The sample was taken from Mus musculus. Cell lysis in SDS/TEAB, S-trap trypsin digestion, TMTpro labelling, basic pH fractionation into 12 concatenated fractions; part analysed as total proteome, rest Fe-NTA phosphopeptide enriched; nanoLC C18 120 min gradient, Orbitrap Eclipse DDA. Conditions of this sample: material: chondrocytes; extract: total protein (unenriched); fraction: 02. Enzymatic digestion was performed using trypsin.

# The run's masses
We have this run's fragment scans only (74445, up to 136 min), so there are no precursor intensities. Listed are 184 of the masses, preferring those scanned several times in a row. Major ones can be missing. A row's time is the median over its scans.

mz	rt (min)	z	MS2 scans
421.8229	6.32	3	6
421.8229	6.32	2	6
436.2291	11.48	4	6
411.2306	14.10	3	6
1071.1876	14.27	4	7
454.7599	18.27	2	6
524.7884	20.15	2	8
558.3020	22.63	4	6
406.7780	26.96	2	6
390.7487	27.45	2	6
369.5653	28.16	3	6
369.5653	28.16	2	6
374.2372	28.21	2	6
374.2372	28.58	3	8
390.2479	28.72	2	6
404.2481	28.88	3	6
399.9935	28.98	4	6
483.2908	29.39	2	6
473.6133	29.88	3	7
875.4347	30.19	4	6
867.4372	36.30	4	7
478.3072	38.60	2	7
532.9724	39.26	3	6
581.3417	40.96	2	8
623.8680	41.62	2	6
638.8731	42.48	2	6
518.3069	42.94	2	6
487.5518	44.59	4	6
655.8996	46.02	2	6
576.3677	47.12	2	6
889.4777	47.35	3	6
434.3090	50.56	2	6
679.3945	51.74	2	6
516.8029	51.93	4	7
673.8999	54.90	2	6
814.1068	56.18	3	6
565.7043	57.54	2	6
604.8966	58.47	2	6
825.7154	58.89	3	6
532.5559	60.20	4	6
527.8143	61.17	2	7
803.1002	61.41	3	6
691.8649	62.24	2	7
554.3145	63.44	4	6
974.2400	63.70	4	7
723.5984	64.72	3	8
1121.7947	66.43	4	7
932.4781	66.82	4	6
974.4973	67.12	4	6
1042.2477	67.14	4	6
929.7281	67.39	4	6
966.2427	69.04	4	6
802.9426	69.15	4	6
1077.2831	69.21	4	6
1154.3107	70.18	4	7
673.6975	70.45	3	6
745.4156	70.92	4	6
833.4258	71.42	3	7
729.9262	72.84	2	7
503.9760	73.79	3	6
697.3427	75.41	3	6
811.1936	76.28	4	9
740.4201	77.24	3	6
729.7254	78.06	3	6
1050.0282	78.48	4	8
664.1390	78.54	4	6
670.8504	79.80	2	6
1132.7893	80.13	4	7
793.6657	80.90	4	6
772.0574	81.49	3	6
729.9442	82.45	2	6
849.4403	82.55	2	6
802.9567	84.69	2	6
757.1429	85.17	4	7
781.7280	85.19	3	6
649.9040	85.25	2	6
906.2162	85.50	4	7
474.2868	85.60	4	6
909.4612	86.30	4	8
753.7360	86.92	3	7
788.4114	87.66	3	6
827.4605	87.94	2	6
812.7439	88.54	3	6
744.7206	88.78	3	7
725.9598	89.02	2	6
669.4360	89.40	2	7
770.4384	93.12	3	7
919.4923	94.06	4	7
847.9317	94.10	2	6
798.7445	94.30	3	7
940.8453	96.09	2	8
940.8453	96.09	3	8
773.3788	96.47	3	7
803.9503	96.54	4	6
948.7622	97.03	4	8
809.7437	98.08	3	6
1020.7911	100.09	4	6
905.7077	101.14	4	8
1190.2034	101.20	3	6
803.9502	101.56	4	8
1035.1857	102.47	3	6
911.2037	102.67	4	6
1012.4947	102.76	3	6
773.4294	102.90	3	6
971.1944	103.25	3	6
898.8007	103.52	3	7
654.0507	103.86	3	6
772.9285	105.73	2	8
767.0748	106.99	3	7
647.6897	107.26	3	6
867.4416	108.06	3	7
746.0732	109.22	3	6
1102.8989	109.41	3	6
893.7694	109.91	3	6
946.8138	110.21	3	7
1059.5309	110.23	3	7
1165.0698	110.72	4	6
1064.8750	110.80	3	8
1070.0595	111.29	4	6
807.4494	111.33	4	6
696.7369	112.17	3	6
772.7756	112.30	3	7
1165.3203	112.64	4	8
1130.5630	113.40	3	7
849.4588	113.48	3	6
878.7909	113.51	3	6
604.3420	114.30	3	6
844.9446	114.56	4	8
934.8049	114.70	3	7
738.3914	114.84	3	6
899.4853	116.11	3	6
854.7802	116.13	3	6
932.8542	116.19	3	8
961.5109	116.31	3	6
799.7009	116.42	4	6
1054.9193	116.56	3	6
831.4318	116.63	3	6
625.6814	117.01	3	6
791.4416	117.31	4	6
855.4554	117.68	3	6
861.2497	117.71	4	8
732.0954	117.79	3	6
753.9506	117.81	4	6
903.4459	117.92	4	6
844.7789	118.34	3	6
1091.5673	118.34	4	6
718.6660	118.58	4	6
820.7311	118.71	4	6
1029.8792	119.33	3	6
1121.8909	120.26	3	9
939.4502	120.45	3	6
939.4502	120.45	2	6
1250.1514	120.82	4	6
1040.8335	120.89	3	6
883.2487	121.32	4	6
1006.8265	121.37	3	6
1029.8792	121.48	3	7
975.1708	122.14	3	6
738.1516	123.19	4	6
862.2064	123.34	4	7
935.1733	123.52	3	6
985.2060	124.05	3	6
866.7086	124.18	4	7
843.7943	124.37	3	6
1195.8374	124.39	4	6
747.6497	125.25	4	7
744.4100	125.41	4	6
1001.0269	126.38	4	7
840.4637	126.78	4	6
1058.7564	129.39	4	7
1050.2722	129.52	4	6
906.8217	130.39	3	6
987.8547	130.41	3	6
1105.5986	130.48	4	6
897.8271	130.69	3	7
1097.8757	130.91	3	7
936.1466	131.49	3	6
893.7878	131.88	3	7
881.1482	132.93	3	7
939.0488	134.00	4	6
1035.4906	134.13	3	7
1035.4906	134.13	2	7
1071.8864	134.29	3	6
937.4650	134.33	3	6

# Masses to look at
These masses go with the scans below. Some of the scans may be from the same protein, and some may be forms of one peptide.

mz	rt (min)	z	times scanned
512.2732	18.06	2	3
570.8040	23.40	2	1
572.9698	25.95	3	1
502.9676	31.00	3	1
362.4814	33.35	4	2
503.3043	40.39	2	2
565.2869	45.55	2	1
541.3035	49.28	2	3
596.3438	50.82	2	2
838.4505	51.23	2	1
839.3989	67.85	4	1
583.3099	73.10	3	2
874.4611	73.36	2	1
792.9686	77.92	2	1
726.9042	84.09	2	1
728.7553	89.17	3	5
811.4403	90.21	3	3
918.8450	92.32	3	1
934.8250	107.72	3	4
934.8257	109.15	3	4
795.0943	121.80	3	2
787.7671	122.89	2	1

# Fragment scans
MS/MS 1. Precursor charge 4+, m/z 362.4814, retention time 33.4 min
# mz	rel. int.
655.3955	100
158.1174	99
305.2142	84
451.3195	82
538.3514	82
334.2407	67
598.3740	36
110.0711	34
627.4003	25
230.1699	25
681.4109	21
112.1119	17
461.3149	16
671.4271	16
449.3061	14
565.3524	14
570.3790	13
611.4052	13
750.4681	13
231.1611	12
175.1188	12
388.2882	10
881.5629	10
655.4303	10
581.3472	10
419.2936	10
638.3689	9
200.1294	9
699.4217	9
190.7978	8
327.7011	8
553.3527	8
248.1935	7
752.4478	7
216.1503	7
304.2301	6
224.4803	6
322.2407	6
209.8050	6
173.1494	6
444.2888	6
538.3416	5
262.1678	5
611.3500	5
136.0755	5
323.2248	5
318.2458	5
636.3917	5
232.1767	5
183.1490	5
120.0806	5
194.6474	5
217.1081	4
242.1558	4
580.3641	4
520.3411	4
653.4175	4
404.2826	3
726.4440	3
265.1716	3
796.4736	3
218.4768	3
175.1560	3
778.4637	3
Assignment: [TMTpro]-RHTPLSK[TMTpro] - 0.99
Protein: Small ubiquitin-related modifier 3 (Sumo3, Q9Z172) (or a close relative)
Peak assignments:
110.0711,imm. H
200.1294,b2³⁺
231.1611,b1²⁺
305.2142,whole tag
451.3195,y1
461.3149,b1
520.3411,y2-H2O
538.3514,y2
570.3790,a2
580.3641,b2-H2O
581.3472,b2-NH3
598.3740,b2
671.4271,a3
681.4109,b3-H2O
699.4217,b3
778.4637,b4-H2O
796.4736,b4

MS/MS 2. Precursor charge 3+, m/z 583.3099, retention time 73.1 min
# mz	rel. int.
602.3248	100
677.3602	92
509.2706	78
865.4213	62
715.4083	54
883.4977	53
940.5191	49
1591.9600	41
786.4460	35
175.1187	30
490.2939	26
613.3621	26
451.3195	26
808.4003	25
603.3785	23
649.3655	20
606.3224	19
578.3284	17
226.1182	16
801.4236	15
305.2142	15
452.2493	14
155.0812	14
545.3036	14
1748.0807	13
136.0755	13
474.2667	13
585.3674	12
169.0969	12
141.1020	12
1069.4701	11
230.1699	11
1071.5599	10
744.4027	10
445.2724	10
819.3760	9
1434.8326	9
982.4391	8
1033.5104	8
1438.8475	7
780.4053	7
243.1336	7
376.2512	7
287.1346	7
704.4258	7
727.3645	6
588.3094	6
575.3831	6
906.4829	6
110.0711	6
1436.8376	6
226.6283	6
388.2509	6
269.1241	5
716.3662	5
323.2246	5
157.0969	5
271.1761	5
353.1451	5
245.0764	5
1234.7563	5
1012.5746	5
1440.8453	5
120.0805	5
Assignment: [TMTpro]-M[Oxidation]GPAMGPALGAGIER - 0.99
Protein: Heterogeneous nuclear ribonucleoprotein M (Hnrnpm, Q9D0E1)
Peak assignments:
141.1020,internal PA-CO
155.0812,internal GP
169.0969,internal PA
175.1187,y1
226.1182,internal GPA
243.1336,internal IE
287.1346,y2-NH3
305.2142,whole tag
445.2724,b2-CH4SO
452.2493,b1
474.2667,y4
509.2706,b2
545.3036,y5
578.3284,a3
588.3094,b3-H2O
602.3248,y6
606.3224,b3
613.3621,b4-CH4SO
649.3655,a4
677.3602,b4
715.4083,y7
744.4027,b5-CH4SO
780.4053,a5
786.4460,y8
801.4236,b6-CH4SO
808.4003,b5
865.4213,b6
883.4977,y9
940.5191,y10
1033.5104,b8
1071.5599,y11

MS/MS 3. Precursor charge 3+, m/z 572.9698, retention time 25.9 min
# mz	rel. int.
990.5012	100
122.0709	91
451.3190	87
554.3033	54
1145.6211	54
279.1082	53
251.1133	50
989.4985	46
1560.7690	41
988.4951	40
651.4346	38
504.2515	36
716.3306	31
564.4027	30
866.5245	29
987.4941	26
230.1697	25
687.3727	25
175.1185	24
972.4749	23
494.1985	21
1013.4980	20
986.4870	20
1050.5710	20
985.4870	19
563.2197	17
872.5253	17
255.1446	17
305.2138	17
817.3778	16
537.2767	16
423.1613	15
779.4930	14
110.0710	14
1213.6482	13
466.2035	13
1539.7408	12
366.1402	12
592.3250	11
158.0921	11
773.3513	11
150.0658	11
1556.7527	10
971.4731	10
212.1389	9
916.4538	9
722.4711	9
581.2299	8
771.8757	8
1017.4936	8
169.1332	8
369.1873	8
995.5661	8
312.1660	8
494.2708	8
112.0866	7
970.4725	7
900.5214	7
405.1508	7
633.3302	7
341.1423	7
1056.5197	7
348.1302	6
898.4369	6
Assignment: [TMTpro]-RENPVTPDQNSR - 0.90
Protein: Proliferation marker protein Ki-67 (Mki67, E9PVX6)
Peak assignments:
112.0866,imm. R-NH3
158.0921,y1-NH3
175.1185,y1
305.2138,whole tag
504.2515,y4
687.3727,b3-NH3
716.3306,y6
817.3778,y7
872.5253,a5
898.4369,y8-H2O
900.5214,b5
916.4538,y8
1013.4980,y9
1213.6482,b8

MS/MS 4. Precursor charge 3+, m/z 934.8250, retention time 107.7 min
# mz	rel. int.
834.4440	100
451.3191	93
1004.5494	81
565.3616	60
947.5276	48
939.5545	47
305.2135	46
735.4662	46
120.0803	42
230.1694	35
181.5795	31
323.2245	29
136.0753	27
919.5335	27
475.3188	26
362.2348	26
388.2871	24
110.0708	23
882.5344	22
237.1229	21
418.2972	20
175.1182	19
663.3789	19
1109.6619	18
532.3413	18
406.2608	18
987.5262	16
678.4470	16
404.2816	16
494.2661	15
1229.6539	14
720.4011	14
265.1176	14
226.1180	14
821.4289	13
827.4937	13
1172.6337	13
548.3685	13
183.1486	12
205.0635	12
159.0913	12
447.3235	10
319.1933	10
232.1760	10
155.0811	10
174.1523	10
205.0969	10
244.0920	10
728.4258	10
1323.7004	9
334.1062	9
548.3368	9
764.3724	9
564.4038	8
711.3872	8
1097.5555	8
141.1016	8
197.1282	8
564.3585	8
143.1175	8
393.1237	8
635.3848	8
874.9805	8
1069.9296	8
Assignment: [TMTpro]-GIGMGNLGPAGMGM[Oxidation]EGIGFGINK[TMTpro] - 0.55 or [TMTpro]-GIGMGNLGPAGM[Oxidation]GMEGIGFGINK[TMTpro] - 0.40
The peaks do not settle the modification site.
Protein: Heterogeneous nuclear ribonucleoprotein M (Hnrnpm, Q9D0E1)
Peak assignments under the best match:
120.0803,imm. F
155.0811,internal GP
205.0635,internal GM[Oxidation]
205.0969,internal GF
226.1180,internal GPA
305.2135,whole tag
334.1062,internal GM[Oxidation]E
362.2348,b1
393.1237,internal GMGM[Oxidation]
447.3235,a2
451.3191,y1
475.3188,b2
532.3413,b3
548.3368,y2-NH3
565.3616,y2
635.3848,a4
663.3789,b4
678.4470,y3
720.4011,b5
735.4662,y4
834.4440,b6
882.5344,y5
919.5335,a7
939.5545,y6
947.5276,b7
987.5262,b8-NH3
1004.5494,b8
1109.6619,y8
1172.6337,b10
1229.6539,b11

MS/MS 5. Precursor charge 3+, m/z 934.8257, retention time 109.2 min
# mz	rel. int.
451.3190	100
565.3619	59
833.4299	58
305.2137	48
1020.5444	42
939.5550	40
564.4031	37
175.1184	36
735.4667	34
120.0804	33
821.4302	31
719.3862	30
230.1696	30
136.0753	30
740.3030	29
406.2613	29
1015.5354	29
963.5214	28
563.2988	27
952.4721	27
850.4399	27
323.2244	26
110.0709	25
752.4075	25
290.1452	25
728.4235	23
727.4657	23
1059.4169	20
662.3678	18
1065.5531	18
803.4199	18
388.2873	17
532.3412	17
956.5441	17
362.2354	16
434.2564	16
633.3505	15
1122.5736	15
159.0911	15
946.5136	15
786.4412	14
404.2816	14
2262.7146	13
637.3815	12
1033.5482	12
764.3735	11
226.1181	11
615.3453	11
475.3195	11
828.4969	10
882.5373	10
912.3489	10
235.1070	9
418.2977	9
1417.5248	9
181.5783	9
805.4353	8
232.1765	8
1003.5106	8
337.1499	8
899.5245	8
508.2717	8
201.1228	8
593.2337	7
Assignment: [TMTpro]-GIGM[Oxidation]GNLGPAGMGMEGIGFGINK[TMTpro] - 0.99
Protein: Heterogeneous nuclear ribonucleoprotein M (Hnrnpm, Q9D0E1)
Peak assignments:
120.0804,imm. F
226.1181,internal GPA
305.2137,whole tag
362.2354,b1
451.3190,y1
475.3195,b2
532.3412,b3
565.3619,y2
735.4667,y4
786.4412,b6-CH4SO
850.4399,b6
882.5373,y5
899.5245,b7-CH4SO
939.5550,y6
956.5441,b8-CH4SO
963.5214,b7
1003.5106,b8-NH3
1020.5444,b8

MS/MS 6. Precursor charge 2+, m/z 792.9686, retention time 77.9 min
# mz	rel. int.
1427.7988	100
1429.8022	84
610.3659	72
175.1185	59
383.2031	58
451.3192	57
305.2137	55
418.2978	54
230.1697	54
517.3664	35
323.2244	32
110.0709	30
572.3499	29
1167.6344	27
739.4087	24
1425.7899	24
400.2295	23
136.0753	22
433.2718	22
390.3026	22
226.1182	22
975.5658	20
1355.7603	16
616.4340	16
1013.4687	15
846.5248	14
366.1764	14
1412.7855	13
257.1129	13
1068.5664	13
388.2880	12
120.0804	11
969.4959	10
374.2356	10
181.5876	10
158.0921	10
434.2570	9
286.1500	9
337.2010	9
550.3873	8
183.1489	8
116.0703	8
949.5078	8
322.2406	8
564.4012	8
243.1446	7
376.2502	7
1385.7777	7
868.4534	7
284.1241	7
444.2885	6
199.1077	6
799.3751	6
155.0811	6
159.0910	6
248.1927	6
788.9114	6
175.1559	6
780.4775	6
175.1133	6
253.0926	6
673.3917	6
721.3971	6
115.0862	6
Assignment: [TMTpro]-LVVTEEPIPQR - 0.99
Protein: Proliferation marker protein Ki-67 (Mki67, E9PVX6)
Peak assignments:
158.0921,y1-NH3
175.1185,y1
286.1500,y2-NH3
305.2137,whole tag
383.2031,y3-NH3
390.3026,a1
400.2295,y3
418.2978,b1
517.3664,b2
610.3659,y5
616.4340,b3
721.3971,y6-H2O
739.4087,y6
846.5248,b5
868.4534,y7
969.4959,y8
975.5658,b6
1068.5664,y9
1167.6344,y10

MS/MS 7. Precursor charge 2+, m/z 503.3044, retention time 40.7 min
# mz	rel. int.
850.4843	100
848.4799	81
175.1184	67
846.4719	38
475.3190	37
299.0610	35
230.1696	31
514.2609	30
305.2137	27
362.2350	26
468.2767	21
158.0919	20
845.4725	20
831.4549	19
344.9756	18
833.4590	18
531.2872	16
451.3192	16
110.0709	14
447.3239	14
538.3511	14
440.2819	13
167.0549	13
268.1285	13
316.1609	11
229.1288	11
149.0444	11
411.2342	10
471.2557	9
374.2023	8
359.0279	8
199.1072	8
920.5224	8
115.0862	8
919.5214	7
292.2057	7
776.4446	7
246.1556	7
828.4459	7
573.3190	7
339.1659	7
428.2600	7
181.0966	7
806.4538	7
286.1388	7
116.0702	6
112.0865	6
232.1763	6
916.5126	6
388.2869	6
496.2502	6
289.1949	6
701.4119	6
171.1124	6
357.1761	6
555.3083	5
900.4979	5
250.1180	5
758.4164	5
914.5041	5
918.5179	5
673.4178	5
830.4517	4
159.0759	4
Assignment: [TMTpro]-GIPTSAR - 0.95
Protein: Transcriptional repressor p66-beta (Gatad2b, Q8VHR5)
Peak assignments:
112.0865,imm. R-NH3
158.0919,y1-NH3
175.1184,y1
229.1288,y2-NH3
246.1556,y2
268.1285,internal PTS-H2O
286.1388,internal PTS
305.2137,whole tag
316.1609,y3-NH3
357.1761,internal PTSA
362.2350,b1
447.3239,a2
475.3190,b2
514.2609,y5-NH3
531.2872,y5
673.4178,b4

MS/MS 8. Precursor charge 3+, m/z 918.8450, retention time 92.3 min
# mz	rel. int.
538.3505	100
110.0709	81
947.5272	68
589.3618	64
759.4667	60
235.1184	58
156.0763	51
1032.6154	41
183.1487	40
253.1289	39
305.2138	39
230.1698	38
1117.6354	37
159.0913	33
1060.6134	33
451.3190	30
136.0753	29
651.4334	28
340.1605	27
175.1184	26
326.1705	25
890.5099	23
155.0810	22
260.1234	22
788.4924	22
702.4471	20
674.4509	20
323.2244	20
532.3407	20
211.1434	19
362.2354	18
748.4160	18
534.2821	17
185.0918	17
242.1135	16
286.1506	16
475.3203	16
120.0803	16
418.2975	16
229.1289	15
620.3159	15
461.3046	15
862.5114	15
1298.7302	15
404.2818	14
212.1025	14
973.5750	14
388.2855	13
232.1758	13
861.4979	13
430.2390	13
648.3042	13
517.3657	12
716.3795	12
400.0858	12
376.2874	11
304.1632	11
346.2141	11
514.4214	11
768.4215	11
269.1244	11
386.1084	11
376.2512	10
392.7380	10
Assignment: [TMTpro]-GLGGIGMGLGPGGQPIDANHLSK[TMTpro] - 0.99
Protein: Heterogeneous nuclear ribonucleoprotein M (Hnrnpm, Q9D0E1)
Peak assignments:
110.0709,imm. H
155.0810,internal GP
183.1487,internal PI-CO
211.1434,internal PI
212.1025,internal GPG
269.1244,internal GPGG
305.2138,whole tag
326.1705,internal PID
340.1605,internal PGGQ
362.2354,b1
451.3190,y1
475.3203,b2
532.3407,b3
538.3505,y2
589.3618,b4
648.3042,internal PIDANH
651.4334,y3
674.4509,a5
702.4471,b5
759.4667,b6
788.4924,y4
862.5114,a7
890.5099,b7
947.5272,b8
973.5750,y6
1032.6154,a9
1060.6134,b9
1117.6354,b10
1298.7302,y9

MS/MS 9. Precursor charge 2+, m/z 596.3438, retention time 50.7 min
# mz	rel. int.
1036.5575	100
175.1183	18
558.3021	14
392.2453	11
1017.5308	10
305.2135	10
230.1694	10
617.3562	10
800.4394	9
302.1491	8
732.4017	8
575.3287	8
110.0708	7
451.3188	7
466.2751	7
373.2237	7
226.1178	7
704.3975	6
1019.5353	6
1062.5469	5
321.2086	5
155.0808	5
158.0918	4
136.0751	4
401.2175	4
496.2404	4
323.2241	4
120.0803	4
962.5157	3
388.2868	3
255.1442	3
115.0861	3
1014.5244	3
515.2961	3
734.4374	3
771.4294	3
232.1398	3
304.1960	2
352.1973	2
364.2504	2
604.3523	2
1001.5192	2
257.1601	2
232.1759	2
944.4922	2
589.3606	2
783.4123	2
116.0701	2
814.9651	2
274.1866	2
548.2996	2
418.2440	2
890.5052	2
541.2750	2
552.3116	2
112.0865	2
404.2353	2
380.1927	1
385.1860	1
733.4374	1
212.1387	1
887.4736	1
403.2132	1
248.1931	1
Assignment: [TMTpro]-SPQPGFVR - 0.99
Protein: Proliferation marker protein Ki-67 (Mki67, E9PVX6)
Peak assignments:
112.0865,imm. R-NH3
120.0803,imm. F
158.0918,y1-NH3
175.1183,y1
257.1601,y2-NH3
274.1866,y2
302.1491,internal PGF
305.2135,whole tag
352.1973,y6²⁺
364.2504,a1
380.1927,internal PQPG
392.2453,b1
401.2175,internal PGFV
558.3021,y5-NH3
575.3287,y5
589.3606,a3
617.3562,b3
771.4294,b5
783.4123,y7-NH3
800.4394,y7

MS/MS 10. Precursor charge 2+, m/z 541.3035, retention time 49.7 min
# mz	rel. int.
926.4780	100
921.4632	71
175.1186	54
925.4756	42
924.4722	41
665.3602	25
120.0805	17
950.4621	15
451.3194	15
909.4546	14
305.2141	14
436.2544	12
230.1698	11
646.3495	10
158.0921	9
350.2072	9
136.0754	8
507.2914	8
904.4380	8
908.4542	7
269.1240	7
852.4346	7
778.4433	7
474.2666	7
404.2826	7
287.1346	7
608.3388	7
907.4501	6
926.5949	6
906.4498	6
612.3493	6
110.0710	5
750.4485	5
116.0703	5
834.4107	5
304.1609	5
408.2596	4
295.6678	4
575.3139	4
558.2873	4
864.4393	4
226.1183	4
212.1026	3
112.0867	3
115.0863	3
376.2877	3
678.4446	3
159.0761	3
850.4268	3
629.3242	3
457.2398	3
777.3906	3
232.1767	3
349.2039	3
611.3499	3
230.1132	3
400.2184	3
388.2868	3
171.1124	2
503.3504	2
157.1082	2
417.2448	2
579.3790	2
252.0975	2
Assignment: [TMTpro]-MATGLER - 0.99
Protein: Heterogeneous nuclear ribonucleoprotein M (Hnrnpm, Q9D0E1)
Peak assignments:
112.0867,imm. R-NH3
157.1082,y1-H2O
158.0921,y1-NH3
175.1186,y1
212.1026,internal ATG-H2O
230.1132,internal ATG
287.1346,y2-NH3
304.1609,y2
305.2141,whole tag
400.2184,y3-NH3
408.2596,a1
417.2448,y3
436.2544,b1
457.2398,y4-NH3
474.2666,y4
507.2914,b2
558.2873,y5-NH3
575.3139,y5
608.3388,b3
629.3242,y6-NH3
646.3495,y6
665.3602,b4
750.4485,a5
778.4433,b5

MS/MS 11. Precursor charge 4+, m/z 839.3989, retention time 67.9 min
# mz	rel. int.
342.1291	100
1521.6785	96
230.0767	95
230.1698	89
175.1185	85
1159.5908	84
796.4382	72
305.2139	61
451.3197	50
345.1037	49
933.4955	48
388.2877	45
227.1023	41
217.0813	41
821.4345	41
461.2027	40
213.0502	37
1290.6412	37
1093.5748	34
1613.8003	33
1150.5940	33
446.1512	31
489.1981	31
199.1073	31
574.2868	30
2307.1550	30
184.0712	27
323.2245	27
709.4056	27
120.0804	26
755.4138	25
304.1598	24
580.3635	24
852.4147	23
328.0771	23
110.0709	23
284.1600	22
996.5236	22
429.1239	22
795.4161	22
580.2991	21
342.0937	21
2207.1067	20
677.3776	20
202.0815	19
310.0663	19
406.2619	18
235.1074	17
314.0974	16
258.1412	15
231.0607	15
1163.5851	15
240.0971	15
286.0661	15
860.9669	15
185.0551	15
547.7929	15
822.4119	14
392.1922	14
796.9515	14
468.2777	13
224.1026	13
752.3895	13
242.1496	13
Assignment: NDDTPEDFLTDQQDEK[TMTpro]PEHSEEK[TMTpro] - 0.99
Protein: Surfeit locus protein 2 (Surf2, P09926)
Peak assignments:
110.0709,imm. H
120.0804,imm. F
202.0815,a2
213.0502,b2-NH3
230.0767,b2
305.2139,whole tag
328.0771,b3-NH3
342.1291,internal PED
345.1037,b3
429.1239,b4-NH3
446.1512,b4
451.3197,y1
489.1981,internal PEDF
580.2991,y7²⁺
580.3635,y2
677.3776,internal DEK[TMTpro]
709.4056,y3
796.4382,y4
860.9669,y9²⁺
933.4955,y5
1159.5908,y7
2207.1067,y13

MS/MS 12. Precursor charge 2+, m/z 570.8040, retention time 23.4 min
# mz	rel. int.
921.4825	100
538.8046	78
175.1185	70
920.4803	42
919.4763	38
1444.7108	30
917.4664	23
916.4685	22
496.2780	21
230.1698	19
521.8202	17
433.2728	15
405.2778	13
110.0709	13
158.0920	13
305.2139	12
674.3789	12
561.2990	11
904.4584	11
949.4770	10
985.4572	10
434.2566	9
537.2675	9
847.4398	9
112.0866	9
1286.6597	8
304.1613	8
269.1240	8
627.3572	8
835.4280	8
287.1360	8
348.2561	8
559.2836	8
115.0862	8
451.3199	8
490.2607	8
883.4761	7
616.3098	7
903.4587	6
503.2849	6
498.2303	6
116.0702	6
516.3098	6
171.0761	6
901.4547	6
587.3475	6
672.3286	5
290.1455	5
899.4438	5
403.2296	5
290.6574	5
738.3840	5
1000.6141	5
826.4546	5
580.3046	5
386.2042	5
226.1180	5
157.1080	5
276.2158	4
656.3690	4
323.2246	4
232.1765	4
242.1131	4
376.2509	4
Assignment: [TMTpro]-QM[Oxidation]ASVER - 0.99
Protein: RAB6-interacting golgin (Gorab, Q8BRM2)
Peak assignments:
112.0866,imm. R-NH3
157.1080,y1-H2O
158.0920,y1-NH3
175.1185,y1
287.1360,y2-NH3
304.1613,y2
305.2139,whole tag
386.2042,y3-NH3
403.2296,y3
405.2778,a1
433.2728,b1
490.2607,y4
516.3098,b2-CH4SO
538.8046,prec-CH4SO²⁺
561.2990,y5
580.3046,b2
587.3475,b3-CH4SO
674.3789,b4-CH4SO
738.3840,b4

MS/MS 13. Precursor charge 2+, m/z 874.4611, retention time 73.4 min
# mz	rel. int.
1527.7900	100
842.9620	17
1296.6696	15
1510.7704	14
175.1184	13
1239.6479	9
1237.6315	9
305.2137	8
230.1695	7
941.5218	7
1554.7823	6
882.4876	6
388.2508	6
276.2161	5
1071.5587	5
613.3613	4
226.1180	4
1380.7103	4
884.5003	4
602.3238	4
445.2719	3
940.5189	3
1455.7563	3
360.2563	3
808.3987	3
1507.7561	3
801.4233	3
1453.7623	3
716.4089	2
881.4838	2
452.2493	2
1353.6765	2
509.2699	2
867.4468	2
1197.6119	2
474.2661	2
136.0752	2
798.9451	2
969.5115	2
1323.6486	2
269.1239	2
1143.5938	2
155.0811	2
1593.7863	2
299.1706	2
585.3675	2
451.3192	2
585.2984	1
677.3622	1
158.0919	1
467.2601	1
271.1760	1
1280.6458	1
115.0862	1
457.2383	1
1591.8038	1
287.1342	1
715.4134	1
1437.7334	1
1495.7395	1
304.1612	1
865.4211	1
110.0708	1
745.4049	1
Same neutral mass as scan 2, in a different charge state and at about the same time. Shared peaks include that scan's b5, b6, y1, y4, y6, y7, y10 and y11.
Assignment: [TMTpro]-M[Oxidation]GPAMGPALGAGIER - 0.99
Protein: Heterogeneous nuclear ribonucleoprotein M (Hnrnpm, Q9D0E1)
Peak assignments:
158.0919,y1-NH3
175.1184,y1
226.1180,internal GPA
287.1342,y2-NH3
299.1706,internal LGAG
304.1612,y2
305.2137,whole tag
445.2719,b2-CH4SO
452.2493,b1
457.2383,y4-NH3
467.2601,internal PALGAG
474.2661,y4
509.2699,b2
585.2984,y6-NH3
602.3238,y6
613.3613,b4-CH4SO
677.3622,b4
715.4134,y7
801.4233,b6-CH4SO
808.3987,b5
865.4211,b6
940.5189,y10
969.5115,b8-CH4SO
1071.5587,y11
1239.6479,y13
1296.6696,y14

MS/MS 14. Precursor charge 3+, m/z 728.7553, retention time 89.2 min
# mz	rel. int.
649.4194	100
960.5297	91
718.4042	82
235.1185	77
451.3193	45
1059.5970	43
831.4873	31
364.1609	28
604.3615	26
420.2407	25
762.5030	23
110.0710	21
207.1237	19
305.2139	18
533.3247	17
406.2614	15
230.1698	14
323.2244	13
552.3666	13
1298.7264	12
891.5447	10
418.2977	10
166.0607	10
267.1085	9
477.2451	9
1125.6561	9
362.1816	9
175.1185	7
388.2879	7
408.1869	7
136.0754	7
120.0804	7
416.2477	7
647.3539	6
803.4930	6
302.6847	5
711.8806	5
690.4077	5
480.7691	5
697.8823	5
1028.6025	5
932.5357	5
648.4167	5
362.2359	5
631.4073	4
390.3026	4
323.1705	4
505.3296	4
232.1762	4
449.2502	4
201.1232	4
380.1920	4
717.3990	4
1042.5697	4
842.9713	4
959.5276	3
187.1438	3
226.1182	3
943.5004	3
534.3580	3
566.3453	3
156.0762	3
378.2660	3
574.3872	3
Assignment: [TMTpro]-DLANLEVPHELPTK[TMTpro] - 0.99
Protein: Transcriptional repressor p66-beta (Gatad2b, Q8VHR5)
Peak assignments:
110.0710,imm. H
207.1237,internal PH-CO
235.1185,internal PH
267.1085,internal HE
305.2139,whole tag
362.1816,internal HEL-H2O
364.1609,internal PHE
380.1920,internal HEL
420.2407,b1
451.3193,y1
477.2451,internal PHEL
505.3296,a2
533.3247,b2
534.3580,y2-H2O
552.3666,y2
604.3615,b3
631.4073,y3-H2O
647.3539,b9²⁺
649.4194,y3
690.4077,a4
711.8806,b10²⁺
718.4042,b4
762.5030,y4
803.4930,a5
831.4873,b5
891.5447,y5
932.5357,a6
943.5004,b6-NH3
960.5297,b6
1028.6025,y6
1042.5697,b7-NH3
1059.5970,b7
1125.6561,y7

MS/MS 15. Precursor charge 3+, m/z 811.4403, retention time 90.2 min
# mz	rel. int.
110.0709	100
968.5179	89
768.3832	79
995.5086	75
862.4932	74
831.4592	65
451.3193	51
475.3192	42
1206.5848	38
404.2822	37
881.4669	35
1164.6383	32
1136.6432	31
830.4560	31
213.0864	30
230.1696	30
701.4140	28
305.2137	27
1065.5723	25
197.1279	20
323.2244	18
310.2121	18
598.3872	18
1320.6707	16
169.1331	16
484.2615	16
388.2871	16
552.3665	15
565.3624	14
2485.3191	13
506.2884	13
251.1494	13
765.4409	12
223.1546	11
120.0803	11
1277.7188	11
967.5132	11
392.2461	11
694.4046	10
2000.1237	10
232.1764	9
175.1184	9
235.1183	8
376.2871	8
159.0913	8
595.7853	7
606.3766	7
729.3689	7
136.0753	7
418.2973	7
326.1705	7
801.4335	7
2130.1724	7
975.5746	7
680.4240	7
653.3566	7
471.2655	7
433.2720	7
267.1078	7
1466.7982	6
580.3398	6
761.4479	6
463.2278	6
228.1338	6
Assignment: [TMTpro]-SNFDLNPDLHLPAENK[TMTpro] - 0.99
Protein: Nardilysin (Nrdc, Q8BHG1)
Peak assignments:
110.0709,imm. H
120.0803,imm. F
305.2137,whole tag
326.1705,internal PDL
392.2461,b1
451.3193,y1
463.2278,internal PDLH
506.2884,b2
565.3624,y2
653.3566,b3
694.4046,y3
729.3689,b10²⁺
765.4409,y4
768.3832,b4
862.4932,y5
881.4669,b5
967.5132,a6
975.5746,y6
995.5086,b6
1320.6707,b9

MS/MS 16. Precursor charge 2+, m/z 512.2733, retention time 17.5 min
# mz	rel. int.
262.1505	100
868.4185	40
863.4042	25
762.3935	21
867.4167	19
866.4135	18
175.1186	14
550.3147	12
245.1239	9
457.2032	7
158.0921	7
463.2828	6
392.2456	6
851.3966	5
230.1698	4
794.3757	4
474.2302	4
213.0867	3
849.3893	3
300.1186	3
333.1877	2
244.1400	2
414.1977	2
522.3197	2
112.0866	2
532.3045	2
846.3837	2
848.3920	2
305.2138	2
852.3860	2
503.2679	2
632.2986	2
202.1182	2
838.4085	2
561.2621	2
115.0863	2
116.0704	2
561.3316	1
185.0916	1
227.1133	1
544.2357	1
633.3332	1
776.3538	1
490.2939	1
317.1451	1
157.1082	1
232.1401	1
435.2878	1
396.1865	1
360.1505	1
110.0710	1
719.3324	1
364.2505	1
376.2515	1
Assignment: [TMTpro]-SASPDSR - 0.98
Protein: mRNA (2'-O-methyladenosine-N(6)-)-methyltransferase (Pcif1, P59114) (or a close relative)
Peak assignments:
112.0866,imm. R-NH3
157.1082,y1-H2O
158.0921,y1-NH3
175.1186,y1
185.0916,internal SP
213.0867,internal PD
244.1400,y2-H2O
245.1239,y2-NH3
262.1505,y2
300.1186,internal SPD
305.2138,whole tag
360.1505,y3-NH3
364.2505,a1
392.2456,b1
435.2878,a2
457.2032,y4-NH3
463.2828,b2
474.2302,y4
503.2679,prec-H2O²⁺
522.3197,a3
532.3045,b3-H2O
544.2357,y5-NH3
550.3147,b3
561.2621,y5
632.2986,y6
762.3935,b5

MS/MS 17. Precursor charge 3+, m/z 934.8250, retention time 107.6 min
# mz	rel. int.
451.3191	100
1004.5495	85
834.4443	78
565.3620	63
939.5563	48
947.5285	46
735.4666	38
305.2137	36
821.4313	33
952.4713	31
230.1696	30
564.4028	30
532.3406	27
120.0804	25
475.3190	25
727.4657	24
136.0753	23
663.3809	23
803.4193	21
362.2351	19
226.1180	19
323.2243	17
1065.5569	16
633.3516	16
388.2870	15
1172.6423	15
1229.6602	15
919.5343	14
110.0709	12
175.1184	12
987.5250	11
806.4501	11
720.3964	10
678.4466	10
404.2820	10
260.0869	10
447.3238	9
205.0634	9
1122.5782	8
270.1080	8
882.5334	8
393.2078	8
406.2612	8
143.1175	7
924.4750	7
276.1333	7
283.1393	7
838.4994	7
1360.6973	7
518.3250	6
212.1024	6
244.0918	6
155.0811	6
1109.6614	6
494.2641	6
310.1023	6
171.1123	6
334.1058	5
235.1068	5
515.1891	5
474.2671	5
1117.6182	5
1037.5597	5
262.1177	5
The same precursor as scan 5, but 2 min earlier. A modification may sit on another residue here, which would move the fragments between the two sites. Shared peaks include scan 5's b1, b2, b3, y1, y2, y4, y5 and y6.
Assignment: [TMTpro]-GIGMGNLGPAGMGM[Oxidation]EGIGFGINK[TMTpro] - 0.85 or [TMTpro]-GIGMGNLGPAGM[Oxidation]GMEGIGFGINK[TMTpro] - 0.10
The peaks do not settle the modification site.
Protein: Heterogeneous nuclear ribonucleoprotein M (Hnrnpm, Q9D0E1)
Peak assignments under the best match:
120.0804,imm. F
143.1175,internal IG-CO
155.0811,internal GP
171.1123,internal IG
205.0634,internal GM[Oxidation]
226.1180,internal GPA
262.1177,internal GFG
283.1393,internal GPAG
305.2137,whole tag
334.1058,internal GM[Oxidation]E
362.2351,b1
447.3238,a2
451.3191,y1
475.3190,b2
532.3406,b3
565.3620,y2
663.3809,b4
678.4466,y3
720.3964,b5
735.4666,y4
806.4501,a6
834.4443,b6
882.5334,y5
919.5343,a7
939.5563,y6
947.5285,b7
987.5250,b8-NH3
1004.5495,b8
1109.6614,y8
1172.6423,b10
1229.6602,b11
1360.6973,b12

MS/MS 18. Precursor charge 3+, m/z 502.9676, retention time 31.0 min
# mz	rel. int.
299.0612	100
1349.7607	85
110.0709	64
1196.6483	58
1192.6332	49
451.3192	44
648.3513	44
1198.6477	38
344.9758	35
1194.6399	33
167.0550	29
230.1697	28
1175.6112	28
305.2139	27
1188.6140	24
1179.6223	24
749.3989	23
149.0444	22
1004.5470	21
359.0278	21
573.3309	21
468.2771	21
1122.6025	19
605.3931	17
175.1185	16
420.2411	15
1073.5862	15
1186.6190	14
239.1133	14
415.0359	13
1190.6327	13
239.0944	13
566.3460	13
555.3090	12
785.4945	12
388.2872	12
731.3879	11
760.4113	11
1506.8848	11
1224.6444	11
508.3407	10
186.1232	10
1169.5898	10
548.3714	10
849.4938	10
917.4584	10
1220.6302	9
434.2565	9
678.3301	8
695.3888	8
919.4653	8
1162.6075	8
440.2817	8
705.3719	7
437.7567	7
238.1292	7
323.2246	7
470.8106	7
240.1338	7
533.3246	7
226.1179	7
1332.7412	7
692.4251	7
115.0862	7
Assignment: [TMTpro]-ERPQSPGK[TMTpro] - 0.90
Protein: Proliferation marker protein Ki-67 (Mki67, E9PVX6)
Peak assignments:
305.2139,whole tag
434.2565,b1
451.3192,y1
508.3407,y2
573.3309,b2-NH3
605.3931,y3
692.4251,y4
1506.8848,prec

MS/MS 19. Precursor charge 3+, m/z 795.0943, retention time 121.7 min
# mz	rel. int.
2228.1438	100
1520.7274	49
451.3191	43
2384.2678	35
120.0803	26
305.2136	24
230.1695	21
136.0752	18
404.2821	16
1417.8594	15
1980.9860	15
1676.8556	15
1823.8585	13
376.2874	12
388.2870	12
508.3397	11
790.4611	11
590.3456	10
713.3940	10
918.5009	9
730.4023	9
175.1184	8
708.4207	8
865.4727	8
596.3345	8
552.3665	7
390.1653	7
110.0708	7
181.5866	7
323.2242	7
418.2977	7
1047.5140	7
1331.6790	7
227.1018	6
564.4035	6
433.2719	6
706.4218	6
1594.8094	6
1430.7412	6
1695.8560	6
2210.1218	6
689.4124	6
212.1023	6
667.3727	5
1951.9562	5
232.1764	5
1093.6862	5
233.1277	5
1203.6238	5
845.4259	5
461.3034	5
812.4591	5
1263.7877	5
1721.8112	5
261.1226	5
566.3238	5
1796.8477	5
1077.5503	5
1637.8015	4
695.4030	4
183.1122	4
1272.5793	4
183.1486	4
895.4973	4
Assignment: [TMTpro]-VGEVTYVELLMDAEGK[TMTpro] plus a sodium ion in place of a proton (+21.982 Da), site not determined - 0.90
Protein: Heterogeneous nuclear ribonucleoprotein M (Hnrnpm, Q9D0E1)
Peak assignments:
136.0752,imm. Y
305.2136,whole tag
376.2874,a1
404.2821,b1
451.3191,y1
461.3034,b2
508.3397,y2
590.3456,b3
689.4124,b4
708.4207,y4
790.4611,b5
1203.6238,b8
1331.6790,y9
1430.7412,y10
1676.8556,y12-H2O

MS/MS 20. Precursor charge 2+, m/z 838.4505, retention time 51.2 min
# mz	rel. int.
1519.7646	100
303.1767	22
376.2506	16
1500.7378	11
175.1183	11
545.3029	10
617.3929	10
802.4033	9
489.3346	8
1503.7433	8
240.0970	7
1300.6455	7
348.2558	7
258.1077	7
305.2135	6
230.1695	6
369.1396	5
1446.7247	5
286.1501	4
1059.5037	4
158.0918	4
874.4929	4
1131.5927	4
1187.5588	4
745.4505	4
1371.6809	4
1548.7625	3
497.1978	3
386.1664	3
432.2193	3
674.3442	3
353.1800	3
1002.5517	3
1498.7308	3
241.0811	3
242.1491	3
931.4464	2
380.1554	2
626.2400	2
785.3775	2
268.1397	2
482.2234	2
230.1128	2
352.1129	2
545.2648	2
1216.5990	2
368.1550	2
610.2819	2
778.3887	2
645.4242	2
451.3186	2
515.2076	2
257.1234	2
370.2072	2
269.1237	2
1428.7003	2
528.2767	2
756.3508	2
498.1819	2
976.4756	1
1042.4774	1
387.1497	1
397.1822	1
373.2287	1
Assignment: [TMTpro]-ALQQEQEIEQR - 0.99
Protein: Transcriptional repressor p66-beta (Gatad2b, Q8VHR5)
Peak assignments:
158.0918,y1-NH3
175.1183,y1
286.1501,y2-NH3
303.1767,y2
305.2135,whole tag
348.2558,a1
368.1550,internal QQE-H2O
369.1396,internal EQE-H2O
370.2072,internal LQQ
376.2506,b1
386.1664,internal QQE
387.1497,internal EQE
432.2193,y3
489.3346,b2
515.2076,internal QEQE
528.2767,y4-NH3
545.3029,y4
617.3929,b3
674.3442,y5
745.4505,b4
785.3775,y6-NH3
802.4033,y6
874.4929,b5
931.4464,y7
1002.5517,b6
1042.4774,y8-NH3
1059.5037,y8
1131.5927,b7
1187.5588,y9
1300.6455,y10

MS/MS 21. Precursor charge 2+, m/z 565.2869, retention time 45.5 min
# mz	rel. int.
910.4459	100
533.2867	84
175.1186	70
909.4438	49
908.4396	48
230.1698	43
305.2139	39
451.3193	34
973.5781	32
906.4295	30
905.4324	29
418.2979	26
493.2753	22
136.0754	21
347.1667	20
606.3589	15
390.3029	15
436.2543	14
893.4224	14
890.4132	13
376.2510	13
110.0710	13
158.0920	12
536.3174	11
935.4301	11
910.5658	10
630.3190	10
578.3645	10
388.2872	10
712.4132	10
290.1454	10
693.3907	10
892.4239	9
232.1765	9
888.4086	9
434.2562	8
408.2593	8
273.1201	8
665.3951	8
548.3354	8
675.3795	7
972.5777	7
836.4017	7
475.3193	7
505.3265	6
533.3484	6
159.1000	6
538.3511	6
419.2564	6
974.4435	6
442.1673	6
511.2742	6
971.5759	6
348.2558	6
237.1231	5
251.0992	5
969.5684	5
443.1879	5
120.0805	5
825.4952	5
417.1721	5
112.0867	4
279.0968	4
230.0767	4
Assignment: [TMTpro]-MGLSM[Oxidation]DR - 0.98
Protein: Heterogeneous nuclear ribonucleoprotein M (Hnrnpm, Q9D0E1) (or a close relative)
Peak assignments:
112.0867,imm. R-NH3
158.0920,y1-NH3
175.1186,y1
273.1201,y2-NH3
290.1454,y2
305.2139,whole tag
408.2593,a1
436.2543,b1
493.2753,b2
533.2867,prec-CH4SO²⁺
578.3645,a3
606.3589,b3
630.3190,y6-CH4SO
665.3951,a4
675.3795,b4-H2O
693.3907,b4

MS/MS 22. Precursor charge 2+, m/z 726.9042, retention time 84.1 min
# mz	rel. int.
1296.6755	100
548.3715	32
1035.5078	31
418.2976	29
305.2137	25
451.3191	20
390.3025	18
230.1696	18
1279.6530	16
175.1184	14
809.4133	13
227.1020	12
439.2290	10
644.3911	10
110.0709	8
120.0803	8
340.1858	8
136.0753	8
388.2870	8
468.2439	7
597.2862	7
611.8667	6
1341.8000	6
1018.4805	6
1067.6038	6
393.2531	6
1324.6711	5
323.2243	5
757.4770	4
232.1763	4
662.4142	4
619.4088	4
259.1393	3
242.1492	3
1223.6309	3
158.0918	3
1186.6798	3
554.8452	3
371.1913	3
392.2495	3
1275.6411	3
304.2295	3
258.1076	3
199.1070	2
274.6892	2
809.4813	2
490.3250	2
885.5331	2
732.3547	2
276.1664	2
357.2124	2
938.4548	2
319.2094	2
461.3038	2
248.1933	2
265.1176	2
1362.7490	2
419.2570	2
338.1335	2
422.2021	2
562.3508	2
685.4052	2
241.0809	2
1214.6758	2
Assignment: [TMTpro]-LPELQEYTR - 0.99
Protein: Surfeit locus protein 2 (Surf2, P09926)
Peak assignments:
136.0753,imm. Y
158.0918,y1-NH3
175.1184,y1
259.1393,y2-NH3
276.1664,y2
305.2137,whole tag
340.1858,internal PEL
371.1913,internal ELQ
390.3025,a1
418.2976,b1
422.2021,y3-NH3
439.2290,y3
468.2439,internal PELQ
597.2862,internal PELQE
644.3911,b3
757.4770,b4
809.4133,y6
885.5331,b5
938.4548,y7
1018.4805,y8-NH3
1035.5078,y8

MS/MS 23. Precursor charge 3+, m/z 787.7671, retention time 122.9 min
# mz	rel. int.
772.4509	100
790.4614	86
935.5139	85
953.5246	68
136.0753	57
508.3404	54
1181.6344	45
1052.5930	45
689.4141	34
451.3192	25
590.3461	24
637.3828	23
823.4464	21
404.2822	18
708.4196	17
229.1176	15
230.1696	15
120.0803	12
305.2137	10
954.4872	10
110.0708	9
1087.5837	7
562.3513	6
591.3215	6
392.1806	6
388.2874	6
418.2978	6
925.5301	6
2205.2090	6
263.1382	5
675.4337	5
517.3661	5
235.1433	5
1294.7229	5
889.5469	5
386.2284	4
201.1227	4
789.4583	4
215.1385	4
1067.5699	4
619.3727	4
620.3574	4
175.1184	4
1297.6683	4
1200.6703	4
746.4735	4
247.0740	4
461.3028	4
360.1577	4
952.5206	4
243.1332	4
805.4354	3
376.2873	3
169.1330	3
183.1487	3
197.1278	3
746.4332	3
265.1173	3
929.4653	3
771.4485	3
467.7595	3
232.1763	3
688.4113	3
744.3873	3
Relative to scan 19, this peptide measures about 21.98 Da lighter. Recurring here: that scan's b1, b2, b3, b4, b5, y1, y2 and y4. Moved by the same mass: scan 19's b8 to 1181.6344.
Assignment: [TMTpro]-VGEVTYVELLMDAEGK[TMTpro] - 0.99
Protein: Heterogeneous nuclear ribonucleoprotein M (Hnrnpm, Q9D0E1)
Peak assignments:
136.0753,imm. Y
201.1227,internal VT
215.1385,internal EL-CO
229.1176,internal EV
235.1433,internal YV-CO
243.1332,internal EL
247.0740,internal MD
263.1382,internal YV
265.1173,internal TY
305.2137,whole tag
360.1577,internal LMD
376.2873,a1
392.1806,internal YVE
404.2822,b1
451.3192,y1
461.3028,b2
508.3404,y2
562.3513,a3
590.3461,b3
591.3215,y13³⁺
619.3727,y3-H2O
620.3574,y3-NH3
637.3828,y3
689.4141,b4
708.4196,y4
772.4509,b5-H2O
790.4614,b5
805.4354,y5-H2O
823.4464,y5
925.5301,a6
935.5139,b6-H2O
953.5246,b6
954.4872,y6
1052.5930,b7
1067.5699,y7
1181.6344,b8
1294.7229,b9

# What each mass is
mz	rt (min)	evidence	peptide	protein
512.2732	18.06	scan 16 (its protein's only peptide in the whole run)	[TMTpro]-SASPDSR	Pcif1 (or a close relative) (rests on one peptide)
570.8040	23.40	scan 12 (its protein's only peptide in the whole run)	[TMTpro]-QM[Oxidation]ASVER	Gorab (rests on one peptide)
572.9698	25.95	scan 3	[TMTpro]-RENPVTPDQNSR	Mki67
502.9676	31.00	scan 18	[TMTpro]-ERPQSPGK[TMTpro]	Mki67
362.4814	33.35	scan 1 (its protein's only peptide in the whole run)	[TMTpro]-RHTPLSK[TMTpro]	Sumo3 (or a close relative) (rests on one peptide)
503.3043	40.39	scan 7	[TMTpro]-GIPTSAR	Gatad2b
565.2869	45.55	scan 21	[TMTpro]-MGLSM[Oxidation]DR	Hnrnpm (or a close relative)
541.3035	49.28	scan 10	[TMTpro]-MATGLER	Hnrnpm
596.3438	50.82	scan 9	[TMTpro]-SPQPGFVR	Mki67
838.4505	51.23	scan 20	[TMTpro]-ALQQEQEIEQR	Gatad2b
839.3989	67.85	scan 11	NDDTPEDFLTDQQDEK[TMTpro]PEHSEEK[TMTpro]	Surf2
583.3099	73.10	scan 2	[TMTpro]-M[Oxidation]GPAMGPALGAGIER	Hnrnpm
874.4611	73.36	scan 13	[TMTpro]-M[Oxidation]GPAMGPALGAGIER	Hnrnpm
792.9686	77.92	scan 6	[TMTpro]-LVVTEEPIPQR	Mki67
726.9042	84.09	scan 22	[TMTpro]-LPELQEYTR	Surf2
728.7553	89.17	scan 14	[TMTpro]-DLANLEVPHELPTK[TMTpro]	Gatad2b
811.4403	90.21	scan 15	[TMTpro]-SNFDLNPDLHLPAENK[TMTpro]	Nrdc
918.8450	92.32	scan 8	[TMTpro]-GLGGIGMGLGPGGQPIDANHLSK[TMTpro]	Hnrnpm
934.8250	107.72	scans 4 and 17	[TMTpro]-GIGMGNLGPAGMGM[Oxidation]EGIGFGINK[TMTpro] (site uncertain)	Hnrnpm
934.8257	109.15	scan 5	[TMTpro]-GIGM[Oxidation]GNLGPAGMGMEGIGFGINK[TMTpro]	Hnrnpm
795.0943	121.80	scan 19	[TMTpro]-VGEVTYVELLMDAEGK[TMTpro] with a sodium ion in place of a proton (+21.982 Da); the site is not settled	Hnrnpm
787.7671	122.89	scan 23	[TMTpro]-VGEVTYVELLMDAEGK[TMTpro]	Hnrnpm

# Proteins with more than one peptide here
- Scans 2, 4, 5, 8, 10, 13, 17, 19, 21 and 23: 6 peptides of Heterogeneous nuclear ribonucleoprotein M (Hnrnpm, Q9D0E1). These scans cover residues 94-109, 299-344, 524-530, 550-556 and 591-605 of its 729 residues. 1 of the peptides could also come from a close relative.
- Scans 3, 6, 9 and 18: 4 peptides of Proliferation marker protein Ki-67 (Mki67, E9PVX6). These scans cover residues 513-520, 1704-1711, 2564-2574 and 3016-3027 of its 3177 residues.
- Scans 7, 14 and 20: 3 peptides of Transcriptional repressor p66-beta (Gatad2b, Q8VHR5). These scans cover residues 53-66, 469-479 and 522-528 of its 594 residues.
- Scans 11 and 22: 2 peptides of Surfeit locus protein 2 (Surf2, P09926). These scans cover residues 40-48 and 187-209 of its 257 residues.